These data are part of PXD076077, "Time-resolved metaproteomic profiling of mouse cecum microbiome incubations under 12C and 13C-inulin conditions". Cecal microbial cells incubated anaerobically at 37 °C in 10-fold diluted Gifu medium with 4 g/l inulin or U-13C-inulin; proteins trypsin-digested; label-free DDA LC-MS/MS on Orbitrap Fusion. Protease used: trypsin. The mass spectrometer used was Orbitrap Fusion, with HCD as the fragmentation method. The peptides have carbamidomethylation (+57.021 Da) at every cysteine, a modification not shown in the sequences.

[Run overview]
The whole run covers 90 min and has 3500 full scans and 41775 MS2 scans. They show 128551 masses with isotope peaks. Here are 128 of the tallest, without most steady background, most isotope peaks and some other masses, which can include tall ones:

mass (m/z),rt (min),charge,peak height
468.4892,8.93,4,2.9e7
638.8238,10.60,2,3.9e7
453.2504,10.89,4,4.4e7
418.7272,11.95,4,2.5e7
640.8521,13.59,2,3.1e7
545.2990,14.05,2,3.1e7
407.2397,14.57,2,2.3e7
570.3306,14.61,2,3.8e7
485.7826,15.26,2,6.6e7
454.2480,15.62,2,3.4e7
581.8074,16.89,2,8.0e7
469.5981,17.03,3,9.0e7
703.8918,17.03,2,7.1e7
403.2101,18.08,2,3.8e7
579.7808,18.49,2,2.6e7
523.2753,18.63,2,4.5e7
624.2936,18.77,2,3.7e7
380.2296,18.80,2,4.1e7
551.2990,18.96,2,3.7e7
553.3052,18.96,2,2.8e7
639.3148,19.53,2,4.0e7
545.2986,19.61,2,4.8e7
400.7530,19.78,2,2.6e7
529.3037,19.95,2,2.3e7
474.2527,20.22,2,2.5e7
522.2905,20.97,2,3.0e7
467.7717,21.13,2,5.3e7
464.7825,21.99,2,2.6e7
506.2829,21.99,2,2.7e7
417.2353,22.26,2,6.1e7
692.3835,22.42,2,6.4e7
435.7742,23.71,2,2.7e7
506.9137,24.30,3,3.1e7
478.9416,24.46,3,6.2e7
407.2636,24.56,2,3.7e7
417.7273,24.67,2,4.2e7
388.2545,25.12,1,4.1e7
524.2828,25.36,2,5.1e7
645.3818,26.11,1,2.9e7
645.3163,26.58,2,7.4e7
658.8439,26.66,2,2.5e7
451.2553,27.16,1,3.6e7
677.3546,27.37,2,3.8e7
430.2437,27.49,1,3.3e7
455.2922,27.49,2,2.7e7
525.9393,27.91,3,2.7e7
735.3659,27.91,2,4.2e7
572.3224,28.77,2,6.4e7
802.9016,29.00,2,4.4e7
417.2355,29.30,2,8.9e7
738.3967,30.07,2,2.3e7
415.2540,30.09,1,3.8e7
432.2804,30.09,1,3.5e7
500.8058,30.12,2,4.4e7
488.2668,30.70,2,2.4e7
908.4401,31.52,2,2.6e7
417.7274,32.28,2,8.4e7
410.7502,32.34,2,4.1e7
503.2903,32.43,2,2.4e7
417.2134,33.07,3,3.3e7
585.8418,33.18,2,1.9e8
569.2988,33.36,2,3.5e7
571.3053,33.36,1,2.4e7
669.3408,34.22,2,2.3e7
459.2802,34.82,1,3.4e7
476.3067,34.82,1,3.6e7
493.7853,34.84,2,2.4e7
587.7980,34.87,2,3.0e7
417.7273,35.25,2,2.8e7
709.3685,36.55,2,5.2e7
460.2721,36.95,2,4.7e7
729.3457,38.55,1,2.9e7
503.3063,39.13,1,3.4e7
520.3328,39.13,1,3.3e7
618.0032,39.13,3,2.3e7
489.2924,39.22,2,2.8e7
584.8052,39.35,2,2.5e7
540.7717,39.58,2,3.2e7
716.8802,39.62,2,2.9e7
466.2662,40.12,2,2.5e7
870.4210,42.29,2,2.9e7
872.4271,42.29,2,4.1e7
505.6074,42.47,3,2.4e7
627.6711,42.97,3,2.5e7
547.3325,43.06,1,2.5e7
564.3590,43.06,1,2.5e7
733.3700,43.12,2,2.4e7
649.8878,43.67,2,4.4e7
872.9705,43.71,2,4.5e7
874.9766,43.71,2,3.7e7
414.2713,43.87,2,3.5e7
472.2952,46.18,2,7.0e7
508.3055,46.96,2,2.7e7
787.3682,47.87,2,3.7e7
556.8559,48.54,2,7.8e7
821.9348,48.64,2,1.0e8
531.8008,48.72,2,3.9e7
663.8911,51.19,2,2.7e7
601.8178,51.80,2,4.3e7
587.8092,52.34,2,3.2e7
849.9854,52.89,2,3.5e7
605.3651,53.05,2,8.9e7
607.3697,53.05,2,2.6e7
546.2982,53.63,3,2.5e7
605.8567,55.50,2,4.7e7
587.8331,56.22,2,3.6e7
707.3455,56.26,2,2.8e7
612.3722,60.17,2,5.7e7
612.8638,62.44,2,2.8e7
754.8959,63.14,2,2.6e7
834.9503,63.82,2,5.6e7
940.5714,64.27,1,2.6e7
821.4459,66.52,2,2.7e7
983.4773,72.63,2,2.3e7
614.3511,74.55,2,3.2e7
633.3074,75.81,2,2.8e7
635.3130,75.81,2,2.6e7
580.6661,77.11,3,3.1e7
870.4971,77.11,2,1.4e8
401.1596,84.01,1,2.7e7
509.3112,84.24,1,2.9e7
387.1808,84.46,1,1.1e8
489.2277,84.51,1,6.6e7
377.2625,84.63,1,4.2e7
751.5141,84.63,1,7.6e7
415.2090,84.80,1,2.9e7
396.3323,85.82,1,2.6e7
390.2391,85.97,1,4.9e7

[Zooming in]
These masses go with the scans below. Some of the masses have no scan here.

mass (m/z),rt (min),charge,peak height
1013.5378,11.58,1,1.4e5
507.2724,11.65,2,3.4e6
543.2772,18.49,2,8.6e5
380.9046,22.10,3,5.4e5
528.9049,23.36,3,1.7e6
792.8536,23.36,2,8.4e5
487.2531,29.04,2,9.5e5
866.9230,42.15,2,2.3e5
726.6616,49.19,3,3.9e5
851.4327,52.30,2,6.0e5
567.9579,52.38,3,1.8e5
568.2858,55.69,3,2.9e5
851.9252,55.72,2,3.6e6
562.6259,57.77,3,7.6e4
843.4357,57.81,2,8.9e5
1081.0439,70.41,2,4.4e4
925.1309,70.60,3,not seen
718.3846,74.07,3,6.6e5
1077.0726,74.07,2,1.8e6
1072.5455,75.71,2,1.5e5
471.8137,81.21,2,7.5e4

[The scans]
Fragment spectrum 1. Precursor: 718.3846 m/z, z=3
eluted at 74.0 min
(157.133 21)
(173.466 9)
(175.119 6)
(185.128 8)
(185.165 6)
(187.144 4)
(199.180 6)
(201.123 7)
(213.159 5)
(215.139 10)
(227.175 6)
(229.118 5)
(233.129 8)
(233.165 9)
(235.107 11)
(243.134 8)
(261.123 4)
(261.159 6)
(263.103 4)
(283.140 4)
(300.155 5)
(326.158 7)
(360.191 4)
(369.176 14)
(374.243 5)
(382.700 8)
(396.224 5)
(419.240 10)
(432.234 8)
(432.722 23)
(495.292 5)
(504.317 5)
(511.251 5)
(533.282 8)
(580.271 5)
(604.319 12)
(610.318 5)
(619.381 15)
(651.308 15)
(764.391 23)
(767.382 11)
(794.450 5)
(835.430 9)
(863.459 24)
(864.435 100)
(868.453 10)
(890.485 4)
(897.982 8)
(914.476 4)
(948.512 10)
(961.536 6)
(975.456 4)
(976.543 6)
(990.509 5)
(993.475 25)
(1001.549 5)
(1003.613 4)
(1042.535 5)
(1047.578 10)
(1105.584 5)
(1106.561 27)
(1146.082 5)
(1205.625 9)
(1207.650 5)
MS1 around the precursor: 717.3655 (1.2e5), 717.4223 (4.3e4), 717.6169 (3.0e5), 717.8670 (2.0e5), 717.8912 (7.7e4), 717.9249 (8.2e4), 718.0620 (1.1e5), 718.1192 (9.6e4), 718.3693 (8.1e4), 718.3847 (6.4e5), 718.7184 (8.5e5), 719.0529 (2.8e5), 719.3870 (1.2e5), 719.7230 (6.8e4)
Possible sequences:
- LAPGVDPNALVIEPYANPFR (firm, 99%)
Identified fragments: 157.133 (a2); 175.119 (y1); 185.128 (b2); 185.165 (LV-CO internal); 213.159 (LV internal); 215.139 (IE-CO internal); 233.129 (PY-CO internal); 235.107 (YA internal); 243.134 (IE internal); 261.123 (PY internal); 283.140 (PNA internal); 369.176 (PGVD internal); 396.224 (PNAL internal); 419.240 (y3); 432.722 (y7^2+); 495.292 (PNALV internal); 533.282 (y4); 580.271 (PGVDPN internal); 604.319 (y5); 764.391 (b8); 767.382 (y6); 835.430 (b9); 864.435 (y7); 948.512 (b10); 993.475 (y8); 1047.578 (b11); 1106.561 (y9); 1205.625 (y10)

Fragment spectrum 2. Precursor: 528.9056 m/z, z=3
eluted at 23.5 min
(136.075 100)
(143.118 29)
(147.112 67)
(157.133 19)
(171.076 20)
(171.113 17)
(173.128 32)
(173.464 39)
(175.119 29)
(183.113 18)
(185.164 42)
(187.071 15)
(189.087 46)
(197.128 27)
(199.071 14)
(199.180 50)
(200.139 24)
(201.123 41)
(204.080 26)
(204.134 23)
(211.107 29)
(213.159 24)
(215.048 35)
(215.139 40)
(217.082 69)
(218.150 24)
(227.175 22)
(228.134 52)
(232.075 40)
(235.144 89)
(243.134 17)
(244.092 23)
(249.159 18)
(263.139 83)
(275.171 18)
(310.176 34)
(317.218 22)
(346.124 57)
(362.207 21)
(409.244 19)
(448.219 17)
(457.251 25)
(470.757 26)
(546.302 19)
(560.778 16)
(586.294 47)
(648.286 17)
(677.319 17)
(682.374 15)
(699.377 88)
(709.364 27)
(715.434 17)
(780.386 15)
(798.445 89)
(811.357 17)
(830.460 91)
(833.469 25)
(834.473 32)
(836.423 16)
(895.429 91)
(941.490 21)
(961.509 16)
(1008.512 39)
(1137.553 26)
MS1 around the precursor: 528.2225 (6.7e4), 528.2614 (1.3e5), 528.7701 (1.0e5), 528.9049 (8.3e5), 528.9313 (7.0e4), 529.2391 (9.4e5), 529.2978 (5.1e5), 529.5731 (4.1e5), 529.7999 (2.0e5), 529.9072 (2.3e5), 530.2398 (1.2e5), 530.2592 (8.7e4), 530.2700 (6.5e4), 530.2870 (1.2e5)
Possible sequences:
- ACSEELGEYHVYK (firm, 99%)
Identified fragments: 136.075 (immonium Y); 147.112 (y1); 204.080 (a2); 232.075 (b2); 310.176 (y2); 346.124 (SEE internal); 409.244 (y3); 448.219 (y7^2+); 546.302 (y4); 677.319 (y11^2+); 709.364 (y5); 895.429 (y7); 1008.512 (y8); 1137.553 (y9)

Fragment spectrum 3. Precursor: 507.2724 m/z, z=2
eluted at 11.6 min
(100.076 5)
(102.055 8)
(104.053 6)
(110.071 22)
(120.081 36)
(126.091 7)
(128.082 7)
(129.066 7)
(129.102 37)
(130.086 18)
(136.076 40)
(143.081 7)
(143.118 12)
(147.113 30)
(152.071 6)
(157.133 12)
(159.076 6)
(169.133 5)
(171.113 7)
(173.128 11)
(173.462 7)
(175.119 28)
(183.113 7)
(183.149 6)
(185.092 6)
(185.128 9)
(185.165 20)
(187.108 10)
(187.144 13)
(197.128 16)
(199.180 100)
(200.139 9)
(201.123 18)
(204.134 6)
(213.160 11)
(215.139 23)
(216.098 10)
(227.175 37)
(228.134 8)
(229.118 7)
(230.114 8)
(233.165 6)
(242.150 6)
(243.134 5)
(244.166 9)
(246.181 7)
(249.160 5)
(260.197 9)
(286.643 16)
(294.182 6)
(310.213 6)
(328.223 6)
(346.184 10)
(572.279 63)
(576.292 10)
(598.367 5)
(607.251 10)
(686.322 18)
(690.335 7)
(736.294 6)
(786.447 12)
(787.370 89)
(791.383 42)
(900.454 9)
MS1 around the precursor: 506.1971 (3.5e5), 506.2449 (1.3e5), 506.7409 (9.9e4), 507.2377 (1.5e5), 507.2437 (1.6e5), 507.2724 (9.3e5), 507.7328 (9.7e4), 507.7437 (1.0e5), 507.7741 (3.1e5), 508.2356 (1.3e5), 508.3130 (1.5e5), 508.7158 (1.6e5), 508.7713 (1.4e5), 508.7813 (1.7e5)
Possible sequences:
- IITNPEGNR (firm, 99%)
Identified fragments: 102.055 (immonium E); 175.119 (y1); 199.180 (a2); 227.175 (b2); 286.643 (y5^2+); 310.213 (b3-H2O); 328.223 (b3); 346.184 (y3); 572.279 (y5); 686.322 (y6); 787.370 (y7); 900.454 (y8)

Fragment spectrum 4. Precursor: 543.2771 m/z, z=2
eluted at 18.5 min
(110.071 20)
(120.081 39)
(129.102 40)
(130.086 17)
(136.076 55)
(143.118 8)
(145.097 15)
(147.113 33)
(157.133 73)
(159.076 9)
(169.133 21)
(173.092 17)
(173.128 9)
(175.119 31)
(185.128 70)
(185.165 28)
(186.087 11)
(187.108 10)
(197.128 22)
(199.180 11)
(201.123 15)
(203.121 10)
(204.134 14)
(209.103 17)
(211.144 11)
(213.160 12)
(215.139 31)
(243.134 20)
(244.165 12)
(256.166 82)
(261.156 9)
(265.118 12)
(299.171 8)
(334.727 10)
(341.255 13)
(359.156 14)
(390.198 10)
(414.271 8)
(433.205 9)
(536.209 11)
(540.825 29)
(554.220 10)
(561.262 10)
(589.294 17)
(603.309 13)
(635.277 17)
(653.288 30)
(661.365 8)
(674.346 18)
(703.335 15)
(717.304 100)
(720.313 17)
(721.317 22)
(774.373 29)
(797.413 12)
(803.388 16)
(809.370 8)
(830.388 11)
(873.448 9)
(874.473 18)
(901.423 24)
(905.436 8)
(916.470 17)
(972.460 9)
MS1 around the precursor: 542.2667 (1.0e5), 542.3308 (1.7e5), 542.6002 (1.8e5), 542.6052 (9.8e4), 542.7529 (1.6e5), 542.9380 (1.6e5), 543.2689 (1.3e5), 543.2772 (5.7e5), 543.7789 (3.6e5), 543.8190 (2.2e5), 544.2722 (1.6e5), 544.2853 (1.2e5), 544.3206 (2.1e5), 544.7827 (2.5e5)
Possible sequences:
- LAALPDDEGGK (firm, 99%)
Identified fragments: 129.102 (y1-H2O); 130.086 (y1-NH3); 147.113 (y1); 157.133 (a2); 185.128 (b2); 187.108 (y2-NH3); 204.134 (y2); 256.166 (b3); 261.156 (y3); 359.156 (y7^2+); 390.198 (y4); 717.304 (y7); 830.388 (y8); 901.423 (y9); 972.460 (y10)

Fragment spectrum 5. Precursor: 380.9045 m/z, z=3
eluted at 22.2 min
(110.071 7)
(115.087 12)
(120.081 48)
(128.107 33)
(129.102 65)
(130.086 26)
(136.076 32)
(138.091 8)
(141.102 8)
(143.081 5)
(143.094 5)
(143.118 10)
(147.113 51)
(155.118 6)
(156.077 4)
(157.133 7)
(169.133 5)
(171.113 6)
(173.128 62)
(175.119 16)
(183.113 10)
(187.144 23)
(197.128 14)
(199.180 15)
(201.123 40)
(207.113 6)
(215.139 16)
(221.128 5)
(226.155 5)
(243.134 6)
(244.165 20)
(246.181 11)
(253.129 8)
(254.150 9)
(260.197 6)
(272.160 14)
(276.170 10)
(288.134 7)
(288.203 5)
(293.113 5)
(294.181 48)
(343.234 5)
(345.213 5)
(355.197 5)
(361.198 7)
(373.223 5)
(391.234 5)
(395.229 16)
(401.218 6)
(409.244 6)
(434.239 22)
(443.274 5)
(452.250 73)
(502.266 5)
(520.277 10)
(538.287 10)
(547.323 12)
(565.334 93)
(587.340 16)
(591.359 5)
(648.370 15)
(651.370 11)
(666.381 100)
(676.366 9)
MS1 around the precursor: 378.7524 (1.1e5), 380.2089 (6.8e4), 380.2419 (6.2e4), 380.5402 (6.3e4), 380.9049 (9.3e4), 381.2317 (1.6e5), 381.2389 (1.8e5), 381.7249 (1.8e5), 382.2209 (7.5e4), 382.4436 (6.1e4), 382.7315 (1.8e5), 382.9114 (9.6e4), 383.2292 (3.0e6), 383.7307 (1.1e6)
Possible sequences:
- AALGLKPETLK (good, 90%)
Identified fragments: 115.087 (a2); 129.102 (y1-H2O); 130.086 (y1-NH3); 143.081 (b2); 147.113 (y1); 260.197 (y2); 343.234 (y3-H2O); 443.274 (y8^2+); 587.340 (y5)

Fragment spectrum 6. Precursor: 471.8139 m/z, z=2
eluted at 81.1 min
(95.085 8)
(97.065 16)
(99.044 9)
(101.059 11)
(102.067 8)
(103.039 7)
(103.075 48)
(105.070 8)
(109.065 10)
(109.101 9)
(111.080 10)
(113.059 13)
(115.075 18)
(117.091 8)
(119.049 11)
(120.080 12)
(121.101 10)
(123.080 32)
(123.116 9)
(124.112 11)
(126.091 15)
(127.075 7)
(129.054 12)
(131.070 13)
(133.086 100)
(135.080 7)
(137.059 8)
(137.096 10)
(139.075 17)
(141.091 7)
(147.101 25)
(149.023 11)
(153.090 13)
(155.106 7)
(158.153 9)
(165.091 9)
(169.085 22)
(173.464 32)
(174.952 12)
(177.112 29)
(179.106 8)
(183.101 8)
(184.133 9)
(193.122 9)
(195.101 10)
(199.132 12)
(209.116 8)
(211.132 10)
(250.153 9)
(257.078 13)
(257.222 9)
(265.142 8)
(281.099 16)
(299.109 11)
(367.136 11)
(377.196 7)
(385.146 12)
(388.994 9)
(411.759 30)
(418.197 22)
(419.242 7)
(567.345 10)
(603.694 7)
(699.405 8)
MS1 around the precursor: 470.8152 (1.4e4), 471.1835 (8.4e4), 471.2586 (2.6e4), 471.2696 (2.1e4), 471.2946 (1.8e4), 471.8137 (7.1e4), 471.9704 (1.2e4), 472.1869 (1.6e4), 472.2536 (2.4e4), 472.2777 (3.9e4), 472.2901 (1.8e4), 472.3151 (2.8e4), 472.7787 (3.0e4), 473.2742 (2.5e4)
Possible sequences: no peptide assigned

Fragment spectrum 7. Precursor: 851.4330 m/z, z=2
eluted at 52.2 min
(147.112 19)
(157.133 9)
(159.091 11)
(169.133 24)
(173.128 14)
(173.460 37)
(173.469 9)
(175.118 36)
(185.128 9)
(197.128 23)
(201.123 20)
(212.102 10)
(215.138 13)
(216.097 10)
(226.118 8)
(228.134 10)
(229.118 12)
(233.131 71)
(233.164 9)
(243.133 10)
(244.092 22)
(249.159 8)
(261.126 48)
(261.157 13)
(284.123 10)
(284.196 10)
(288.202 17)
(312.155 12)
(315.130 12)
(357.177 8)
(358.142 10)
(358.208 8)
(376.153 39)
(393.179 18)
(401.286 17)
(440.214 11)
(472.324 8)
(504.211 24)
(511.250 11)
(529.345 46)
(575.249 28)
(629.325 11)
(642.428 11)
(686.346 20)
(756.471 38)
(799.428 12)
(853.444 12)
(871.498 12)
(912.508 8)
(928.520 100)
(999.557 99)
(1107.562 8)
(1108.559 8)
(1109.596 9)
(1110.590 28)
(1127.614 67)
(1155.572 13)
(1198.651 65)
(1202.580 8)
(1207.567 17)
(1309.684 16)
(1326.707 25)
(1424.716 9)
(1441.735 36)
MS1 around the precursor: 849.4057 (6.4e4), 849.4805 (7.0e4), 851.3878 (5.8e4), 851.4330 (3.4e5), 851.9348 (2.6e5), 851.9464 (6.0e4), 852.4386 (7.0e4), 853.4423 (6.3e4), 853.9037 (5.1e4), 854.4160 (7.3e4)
Possible sequences:
- QLDQAM(+15.99)AGDNIGALLR (firm, 99%)
Identified fragments: 175.118 (y1); 244.092 (AGD internal); 288.202 (y2); 315.130 (DQA internal); 357.177 (b3); 401.286 (y3); 472.324 (y4); 529.345 (y5); 642.428 (y6); 756.471 (y7); 871.498 (y8); 928.520 (y9); 999.557 (y10)

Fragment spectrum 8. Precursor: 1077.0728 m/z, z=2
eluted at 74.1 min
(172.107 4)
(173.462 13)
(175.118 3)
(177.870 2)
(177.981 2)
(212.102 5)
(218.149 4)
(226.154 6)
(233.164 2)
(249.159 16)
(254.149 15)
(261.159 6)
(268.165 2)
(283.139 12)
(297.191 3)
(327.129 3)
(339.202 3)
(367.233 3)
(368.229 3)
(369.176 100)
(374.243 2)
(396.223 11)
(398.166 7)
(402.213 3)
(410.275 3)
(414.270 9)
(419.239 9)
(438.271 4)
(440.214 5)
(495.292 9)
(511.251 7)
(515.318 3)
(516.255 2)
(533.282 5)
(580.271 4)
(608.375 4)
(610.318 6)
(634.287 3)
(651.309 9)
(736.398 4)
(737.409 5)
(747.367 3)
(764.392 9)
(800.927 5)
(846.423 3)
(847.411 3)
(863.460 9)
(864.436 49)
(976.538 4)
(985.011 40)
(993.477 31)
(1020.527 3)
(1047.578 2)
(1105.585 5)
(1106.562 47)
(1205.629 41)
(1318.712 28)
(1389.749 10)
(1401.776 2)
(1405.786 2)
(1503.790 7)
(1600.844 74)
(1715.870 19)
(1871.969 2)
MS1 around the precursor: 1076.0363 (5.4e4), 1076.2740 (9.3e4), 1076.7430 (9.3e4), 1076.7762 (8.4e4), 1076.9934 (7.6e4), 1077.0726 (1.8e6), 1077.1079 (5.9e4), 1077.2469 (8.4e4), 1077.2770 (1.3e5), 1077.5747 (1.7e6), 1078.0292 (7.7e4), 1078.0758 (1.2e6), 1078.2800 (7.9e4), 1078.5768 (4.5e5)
Same neutral mass as scan 1, at another charge and at about the same time. The peaks in common include that scan's b11, y1, y3, y4, y7, y8, y9 and y10.
Possible sequences:
- LAPGVDPNALVIEPYANPFR (firm, 99%)
Identified fragments: 175.118 (y1); 212.102 (PN internal); 254.149 (PGV internal); 283.139 (PNA internal); 327.129 (DPN internal); 339.202 (b4); 369.176 (PGVD internal); 396.223 (PNAL internal); 398.166 (DPNA internal); 402.213 (y3-NH3); 410.275 (a5); 419.239 (y3); 438.271 (b5); 495.292 (PNALV internal); 516.255 (y4-NH3); 533.282 (y4); 580.271 (PGVDPN internal); 608.375 (PNALVI internal); 736.398 (a8); 747.367 (b8-NH3); 764.392 (b8); 800.927 (y14^2+); 847.411 (y7-NH3); 864.436 (y7); 985.011 (y18^2+); 993.477 (y8); 1020.527 (y19^2+); 1047.578 (b11); 1106.562 (y9); 1205.629 (y10); 1318.712 (y11); 1389.749 (y12); 1503.790 (y13); 1600.844 (y14); 1715.870 (y15); 1871.969 (y17)

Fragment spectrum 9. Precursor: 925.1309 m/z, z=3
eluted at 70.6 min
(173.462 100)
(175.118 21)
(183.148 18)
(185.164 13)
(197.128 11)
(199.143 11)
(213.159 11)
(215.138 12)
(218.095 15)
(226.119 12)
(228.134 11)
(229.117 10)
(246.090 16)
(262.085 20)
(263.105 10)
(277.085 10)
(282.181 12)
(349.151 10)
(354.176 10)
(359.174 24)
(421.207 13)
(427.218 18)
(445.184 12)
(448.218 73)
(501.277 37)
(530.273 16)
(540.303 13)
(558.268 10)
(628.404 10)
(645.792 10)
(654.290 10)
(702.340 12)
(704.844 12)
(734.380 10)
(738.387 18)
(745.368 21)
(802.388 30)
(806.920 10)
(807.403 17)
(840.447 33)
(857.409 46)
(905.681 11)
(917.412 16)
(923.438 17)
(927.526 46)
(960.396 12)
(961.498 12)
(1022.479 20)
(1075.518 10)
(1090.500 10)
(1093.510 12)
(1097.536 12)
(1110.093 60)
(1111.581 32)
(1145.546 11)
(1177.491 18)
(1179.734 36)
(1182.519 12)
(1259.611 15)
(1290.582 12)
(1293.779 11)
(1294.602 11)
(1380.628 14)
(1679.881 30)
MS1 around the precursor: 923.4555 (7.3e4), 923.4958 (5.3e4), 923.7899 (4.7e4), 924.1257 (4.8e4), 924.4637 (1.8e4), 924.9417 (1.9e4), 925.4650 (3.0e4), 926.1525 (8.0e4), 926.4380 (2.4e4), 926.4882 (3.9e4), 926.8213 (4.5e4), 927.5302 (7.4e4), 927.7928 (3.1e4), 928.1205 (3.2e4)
Possible sequences:
- NMITGAAQMDGAILLVSAPDGPM(+15.99)PQTR as its M+2 isotope (tentative, 40%)
- NMITGAAQM(+15.99)DGAILLVSAPDGPMPQTR as its M+2 isotope (speculative, 20%)
Identified fragments, assuming the first: 175.118 (y1); 218.095 (a2); 246.090 (b2); 359.174 (b3); 501.277 (y4); 738.387 (y7-CH4SO); 745.368 (y6); 802.388 (y7); 917.412 (y8)

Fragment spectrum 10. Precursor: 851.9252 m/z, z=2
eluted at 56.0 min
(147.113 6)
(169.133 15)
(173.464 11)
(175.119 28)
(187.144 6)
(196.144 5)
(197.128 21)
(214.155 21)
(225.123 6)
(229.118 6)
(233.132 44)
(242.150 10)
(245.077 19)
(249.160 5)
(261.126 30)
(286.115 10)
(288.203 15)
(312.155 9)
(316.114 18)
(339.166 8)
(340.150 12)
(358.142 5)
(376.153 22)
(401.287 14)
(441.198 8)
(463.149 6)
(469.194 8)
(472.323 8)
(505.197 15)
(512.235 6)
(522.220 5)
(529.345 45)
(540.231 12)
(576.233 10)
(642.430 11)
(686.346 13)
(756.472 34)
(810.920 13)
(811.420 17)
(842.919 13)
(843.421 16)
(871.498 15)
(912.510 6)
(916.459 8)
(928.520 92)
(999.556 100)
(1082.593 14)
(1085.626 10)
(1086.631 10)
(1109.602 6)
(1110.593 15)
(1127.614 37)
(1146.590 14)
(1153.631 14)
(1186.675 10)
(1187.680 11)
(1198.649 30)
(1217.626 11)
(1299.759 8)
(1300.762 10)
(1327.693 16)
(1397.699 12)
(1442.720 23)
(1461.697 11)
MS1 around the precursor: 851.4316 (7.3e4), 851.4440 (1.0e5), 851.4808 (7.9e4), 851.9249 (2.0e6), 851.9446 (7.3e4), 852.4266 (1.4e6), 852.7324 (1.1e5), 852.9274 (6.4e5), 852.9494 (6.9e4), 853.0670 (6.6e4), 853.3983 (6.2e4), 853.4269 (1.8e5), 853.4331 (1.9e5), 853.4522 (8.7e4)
Possible sequences:
- M(+15.99)LDEAQAGDNIGALLR (good, 90%)
Identified fragments: 175.119 (y1); 197.128 (b2-CH4SO); 229.118 (LD internal); 233.132 (a2); 242.150 (IGA internal); 245.077 (DE internal); 261.126 (b2); 288.203 (y2); 312.155 (b3-CH4SO); 316.114 (DEA internal); 358.142 (b3-H2O); 376.153 (b3); 401.287 (y3); 441.198 (b4-CH4SO); 472.323 (y4); 505.197 (b4); 512.235 (b5-CH4SO); 529.345 (y5); 576.233 (b5); 642.430 (y6); 756.472 (y7); 842.919 (p-H2O^2+); 843.421 (p-H2O^2+ isotope); 871.498 (y8); 928.520 (y9); 999.556 (y10); 1109.602 (y11-H2O); 1110.593 (y11-NH3); 1127.614 (y11); 1198.649 (y12); 1327.693 (y13); 1442.720 (y14)

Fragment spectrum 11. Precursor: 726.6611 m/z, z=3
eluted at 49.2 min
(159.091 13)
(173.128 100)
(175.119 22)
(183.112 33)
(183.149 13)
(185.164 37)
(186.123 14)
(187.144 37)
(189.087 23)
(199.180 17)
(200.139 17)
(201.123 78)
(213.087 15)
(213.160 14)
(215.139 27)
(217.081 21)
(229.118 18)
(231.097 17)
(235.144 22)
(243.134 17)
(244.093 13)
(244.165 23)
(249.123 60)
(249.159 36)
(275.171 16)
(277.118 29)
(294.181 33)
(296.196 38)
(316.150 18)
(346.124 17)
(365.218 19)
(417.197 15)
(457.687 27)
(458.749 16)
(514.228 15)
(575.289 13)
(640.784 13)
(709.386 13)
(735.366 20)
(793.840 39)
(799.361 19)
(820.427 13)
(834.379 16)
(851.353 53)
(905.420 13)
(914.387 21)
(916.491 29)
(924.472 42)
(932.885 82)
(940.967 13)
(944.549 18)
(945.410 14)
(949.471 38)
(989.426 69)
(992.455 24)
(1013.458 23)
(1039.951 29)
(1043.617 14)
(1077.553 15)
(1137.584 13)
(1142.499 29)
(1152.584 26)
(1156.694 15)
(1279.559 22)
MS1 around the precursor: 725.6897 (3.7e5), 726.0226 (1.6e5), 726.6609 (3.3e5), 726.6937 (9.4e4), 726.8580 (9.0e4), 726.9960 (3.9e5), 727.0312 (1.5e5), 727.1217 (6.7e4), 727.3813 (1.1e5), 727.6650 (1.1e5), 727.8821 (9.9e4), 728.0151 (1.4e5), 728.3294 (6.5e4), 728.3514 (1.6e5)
Possible sequences:
- VTLYDGSYHEVDSSEMAFK (firm, 99%)
Identified fragments: 173.128 (a2); 183.112 (y3^2+); 187.144 (TL-CO internal); 189.087 (SE-CO internal); 201.123 (b2); 215.139 (TL internal); 217.081 (SE internal); 229.118 (EV internal); 294.181 (y2); 296.196 (b3-H2O); 365.218 (y3); 793.840 (y14^2+); 799.361 (y7); 851.353 (y15^2+); 914.387 (y8); 932.885 (y16^2+); 989.426 (y17^2+); 1013.458 (y9); 1039.951 (y18^2+); 1142.499 (y10); 1279.559 (y11)

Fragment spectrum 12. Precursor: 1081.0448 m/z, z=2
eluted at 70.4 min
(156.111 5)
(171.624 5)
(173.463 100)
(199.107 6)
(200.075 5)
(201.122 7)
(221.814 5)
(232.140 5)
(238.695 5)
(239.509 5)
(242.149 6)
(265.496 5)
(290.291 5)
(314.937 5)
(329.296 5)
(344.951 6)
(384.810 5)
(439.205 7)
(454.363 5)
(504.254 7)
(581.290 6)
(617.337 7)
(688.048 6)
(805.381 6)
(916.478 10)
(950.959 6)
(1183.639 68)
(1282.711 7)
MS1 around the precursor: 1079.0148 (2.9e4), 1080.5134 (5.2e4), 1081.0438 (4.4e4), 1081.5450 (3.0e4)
Possible sequences:
- TVAAM(+15.99)DCLVPGIGEIIGGSQR as its M+1 isotope (good, 90%)
Identified fragments: 201.122 (b2); 242.149 (VAA internal); 504.254 (y5); 617.337 (y6); 916.478 (y9); 1183.639 (y12); 1282.711 (y13)

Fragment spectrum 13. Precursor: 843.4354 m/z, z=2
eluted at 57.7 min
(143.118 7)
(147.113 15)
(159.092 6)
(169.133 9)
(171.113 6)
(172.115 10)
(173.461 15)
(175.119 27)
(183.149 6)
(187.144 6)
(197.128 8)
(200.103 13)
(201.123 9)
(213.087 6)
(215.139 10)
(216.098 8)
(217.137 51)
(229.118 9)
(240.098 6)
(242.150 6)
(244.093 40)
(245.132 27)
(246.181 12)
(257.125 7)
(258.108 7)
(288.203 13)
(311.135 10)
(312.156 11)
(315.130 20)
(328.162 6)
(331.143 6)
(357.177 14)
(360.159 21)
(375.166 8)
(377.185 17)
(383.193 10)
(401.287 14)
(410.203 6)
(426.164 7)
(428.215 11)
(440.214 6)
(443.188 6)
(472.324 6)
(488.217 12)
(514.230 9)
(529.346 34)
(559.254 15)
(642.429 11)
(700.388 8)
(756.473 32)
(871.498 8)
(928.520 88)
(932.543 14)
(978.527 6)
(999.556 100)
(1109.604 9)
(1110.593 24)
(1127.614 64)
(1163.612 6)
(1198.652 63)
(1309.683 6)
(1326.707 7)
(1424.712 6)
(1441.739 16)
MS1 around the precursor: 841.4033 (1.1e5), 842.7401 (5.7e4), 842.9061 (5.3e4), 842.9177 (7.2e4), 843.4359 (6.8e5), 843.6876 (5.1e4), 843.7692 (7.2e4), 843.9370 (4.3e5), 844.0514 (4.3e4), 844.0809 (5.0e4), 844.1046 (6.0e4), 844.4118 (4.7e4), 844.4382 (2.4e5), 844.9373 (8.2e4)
Compared with scan 7, the neutral mass is about 16.00 Da lighter. Shared peaks include that scan's y3, y4, y5, y6, y7, y8, y9 and y10.
Possible sequences:
- QLDQAMAGDNIGALLR (good, 90%)
- QLDAQMAGDNIGALLR (speculative, 10%)
Identified fragments, assuming the first: 175.119 (y1); 242.150 (b2); 244.093 (AGD internal); 288.203 (y2); 315.130 (DQA internal); 331.143 (QAM internal); 357.177 (b3); 401.287 (y3); 428.215 (LDQA internal); 472.324 (y4); 529.346 (y5); 642.429 (y6); 756.473 (y7); 871.498 (y8); 928.520 (y9); 999.556 (y10)

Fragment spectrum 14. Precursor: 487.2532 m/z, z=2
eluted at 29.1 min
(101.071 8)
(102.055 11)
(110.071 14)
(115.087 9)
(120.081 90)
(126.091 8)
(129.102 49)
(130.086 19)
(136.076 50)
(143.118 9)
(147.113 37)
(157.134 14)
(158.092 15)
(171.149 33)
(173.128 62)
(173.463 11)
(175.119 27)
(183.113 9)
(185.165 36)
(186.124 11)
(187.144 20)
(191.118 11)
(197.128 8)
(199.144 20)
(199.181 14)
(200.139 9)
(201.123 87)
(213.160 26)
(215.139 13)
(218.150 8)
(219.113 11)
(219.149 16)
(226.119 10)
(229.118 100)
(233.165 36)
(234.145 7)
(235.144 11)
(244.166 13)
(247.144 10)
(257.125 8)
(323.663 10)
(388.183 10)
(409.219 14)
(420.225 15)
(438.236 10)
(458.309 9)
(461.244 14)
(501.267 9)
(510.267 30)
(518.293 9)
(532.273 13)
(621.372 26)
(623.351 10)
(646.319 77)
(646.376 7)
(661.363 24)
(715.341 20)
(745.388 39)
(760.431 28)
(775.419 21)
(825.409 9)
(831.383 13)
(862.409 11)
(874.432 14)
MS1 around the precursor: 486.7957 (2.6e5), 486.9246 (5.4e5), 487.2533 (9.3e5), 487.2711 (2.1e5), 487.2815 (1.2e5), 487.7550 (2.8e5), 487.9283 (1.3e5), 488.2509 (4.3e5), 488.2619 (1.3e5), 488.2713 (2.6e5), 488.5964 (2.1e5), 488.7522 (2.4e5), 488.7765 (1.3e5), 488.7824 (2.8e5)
Possible sequences:
- VEVPESWK (firm, 98%)
Identified fragments: 102.055 (immonium E); 129.102 (y1-H2O); 130.086 (y1-NH3); 147.113 (y1); 201.123 (a2); 229.118 (b2); 323.663 (y5^2+); 420.225 (y3); 646.319 (y5); 745.388 (y6); 874.432 (y7)

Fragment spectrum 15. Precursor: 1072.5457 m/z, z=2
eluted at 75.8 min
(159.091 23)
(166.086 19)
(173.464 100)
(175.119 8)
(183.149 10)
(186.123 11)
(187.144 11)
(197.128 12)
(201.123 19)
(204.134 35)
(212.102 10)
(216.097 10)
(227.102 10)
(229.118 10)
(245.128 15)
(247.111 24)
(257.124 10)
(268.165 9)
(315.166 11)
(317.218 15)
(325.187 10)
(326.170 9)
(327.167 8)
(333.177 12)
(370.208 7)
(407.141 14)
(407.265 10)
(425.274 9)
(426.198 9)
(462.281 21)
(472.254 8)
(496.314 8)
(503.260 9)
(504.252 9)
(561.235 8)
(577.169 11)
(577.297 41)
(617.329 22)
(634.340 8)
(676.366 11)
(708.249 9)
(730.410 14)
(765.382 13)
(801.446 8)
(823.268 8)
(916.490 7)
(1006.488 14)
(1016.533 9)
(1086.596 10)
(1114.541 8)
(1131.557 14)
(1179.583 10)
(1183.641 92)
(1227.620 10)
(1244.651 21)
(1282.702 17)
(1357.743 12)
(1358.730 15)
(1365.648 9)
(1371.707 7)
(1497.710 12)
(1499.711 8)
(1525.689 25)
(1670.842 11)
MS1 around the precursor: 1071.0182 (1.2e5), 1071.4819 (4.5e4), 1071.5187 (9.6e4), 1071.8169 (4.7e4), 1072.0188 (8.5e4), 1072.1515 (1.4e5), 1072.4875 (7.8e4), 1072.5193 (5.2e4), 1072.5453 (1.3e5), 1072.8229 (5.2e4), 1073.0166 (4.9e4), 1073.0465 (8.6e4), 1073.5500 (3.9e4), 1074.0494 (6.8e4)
Possible sequences:
- TVAAMDCLVPGIGEIIGGSQR (firm, 99%)
Identified fragments: 175.119 (y1); 201.123 (b2); 268.165 (PGI internal); 315.166 (IGGS internal); 325.187 (b4-H2O); 504.252 (y5); 617.329 (y6); 730.410 (y7); 916.490 (y9); 1086.596 (y11); 1183.641 (y12); 1282.702 (y13); 1670.842 (y16)

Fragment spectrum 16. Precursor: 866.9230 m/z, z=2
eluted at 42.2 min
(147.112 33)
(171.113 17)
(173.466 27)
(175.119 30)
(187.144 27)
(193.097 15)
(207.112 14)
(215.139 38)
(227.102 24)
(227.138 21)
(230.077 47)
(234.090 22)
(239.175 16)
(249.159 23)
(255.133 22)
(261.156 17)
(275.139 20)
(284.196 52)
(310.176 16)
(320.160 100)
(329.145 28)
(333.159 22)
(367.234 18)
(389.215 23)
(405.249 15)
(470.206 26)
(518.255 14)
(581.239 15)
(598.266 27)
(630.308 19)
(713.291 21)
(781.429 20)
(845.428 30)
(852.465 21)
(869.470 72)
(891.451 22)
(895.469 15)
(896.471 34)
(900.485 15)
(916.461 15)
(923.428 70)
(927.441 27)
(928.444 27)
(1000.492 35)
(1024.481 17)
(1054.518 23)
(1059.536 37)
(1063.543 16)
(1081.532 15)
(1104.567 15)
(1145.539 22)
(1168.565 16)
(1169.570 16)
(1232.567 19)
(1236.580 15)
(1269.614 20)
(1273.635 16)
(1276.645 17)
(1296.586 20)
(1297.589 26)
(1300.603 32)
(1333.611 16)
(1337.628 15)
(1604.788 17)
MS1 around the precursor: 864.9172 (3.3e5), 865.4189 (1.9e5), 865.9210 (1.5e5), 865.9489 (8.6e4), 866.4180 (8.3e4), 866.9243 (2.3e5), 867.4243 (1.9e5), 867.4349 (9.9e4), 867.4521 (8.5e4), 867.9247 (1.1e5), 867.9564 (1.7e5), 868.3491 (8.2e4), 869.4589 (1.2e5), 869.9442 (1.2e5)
Possible sequences: unassigned

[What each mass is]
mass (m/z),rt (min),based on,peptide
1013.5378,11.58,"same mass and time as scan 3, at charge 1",IITNPEGNR
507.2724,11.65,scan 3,IITNPEGNR
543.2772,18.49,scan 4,LAALPDDEGGK
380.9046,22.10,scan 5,AALGLKPETLK
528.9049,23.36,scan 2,ACSEELGEYHVYK
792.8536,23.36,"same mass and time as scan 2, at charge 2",ACSEELGEYHVYK
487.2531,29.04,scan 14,VEVPESWK
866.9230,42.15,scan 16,unassigned
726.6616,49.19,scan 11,VTLYDGSYHEVDSSEMAFK
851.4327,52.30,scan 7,QLDQAM(+15.99)AGDNIGALLR
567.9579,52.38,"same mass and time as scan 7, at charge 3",QLDQAM(+15.99)AGDNIGALLR
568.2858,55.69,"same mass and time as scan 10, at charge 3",M(+15.99)LDEAQAGDNIGALLR
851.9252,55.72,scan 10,M(+15.99)LDEAQAGDNIGALLR
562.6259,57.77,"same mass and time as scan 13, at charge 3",QLDQAMAGDNIGALLR
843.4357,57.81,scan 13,QLDQAMAGDNIGALLR
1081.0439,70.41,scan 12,TVAAM(+15.99)DCLVPGIGEIIGGSQR as its M+1 isotope
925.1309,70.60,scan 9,NMITGAAQMDGAILLVSAPDGPM(+15.99)PQTR as its M+2 isotope (only a guess)
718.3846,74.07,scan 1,LAPGVDPNALVIEPYANPFR
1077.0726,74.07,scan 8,LAPGVDPNALVIEPYANPFR
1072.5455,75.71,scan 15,TVAAMDCLVPGIGEIIGGSQR
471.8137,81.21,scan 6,unassigned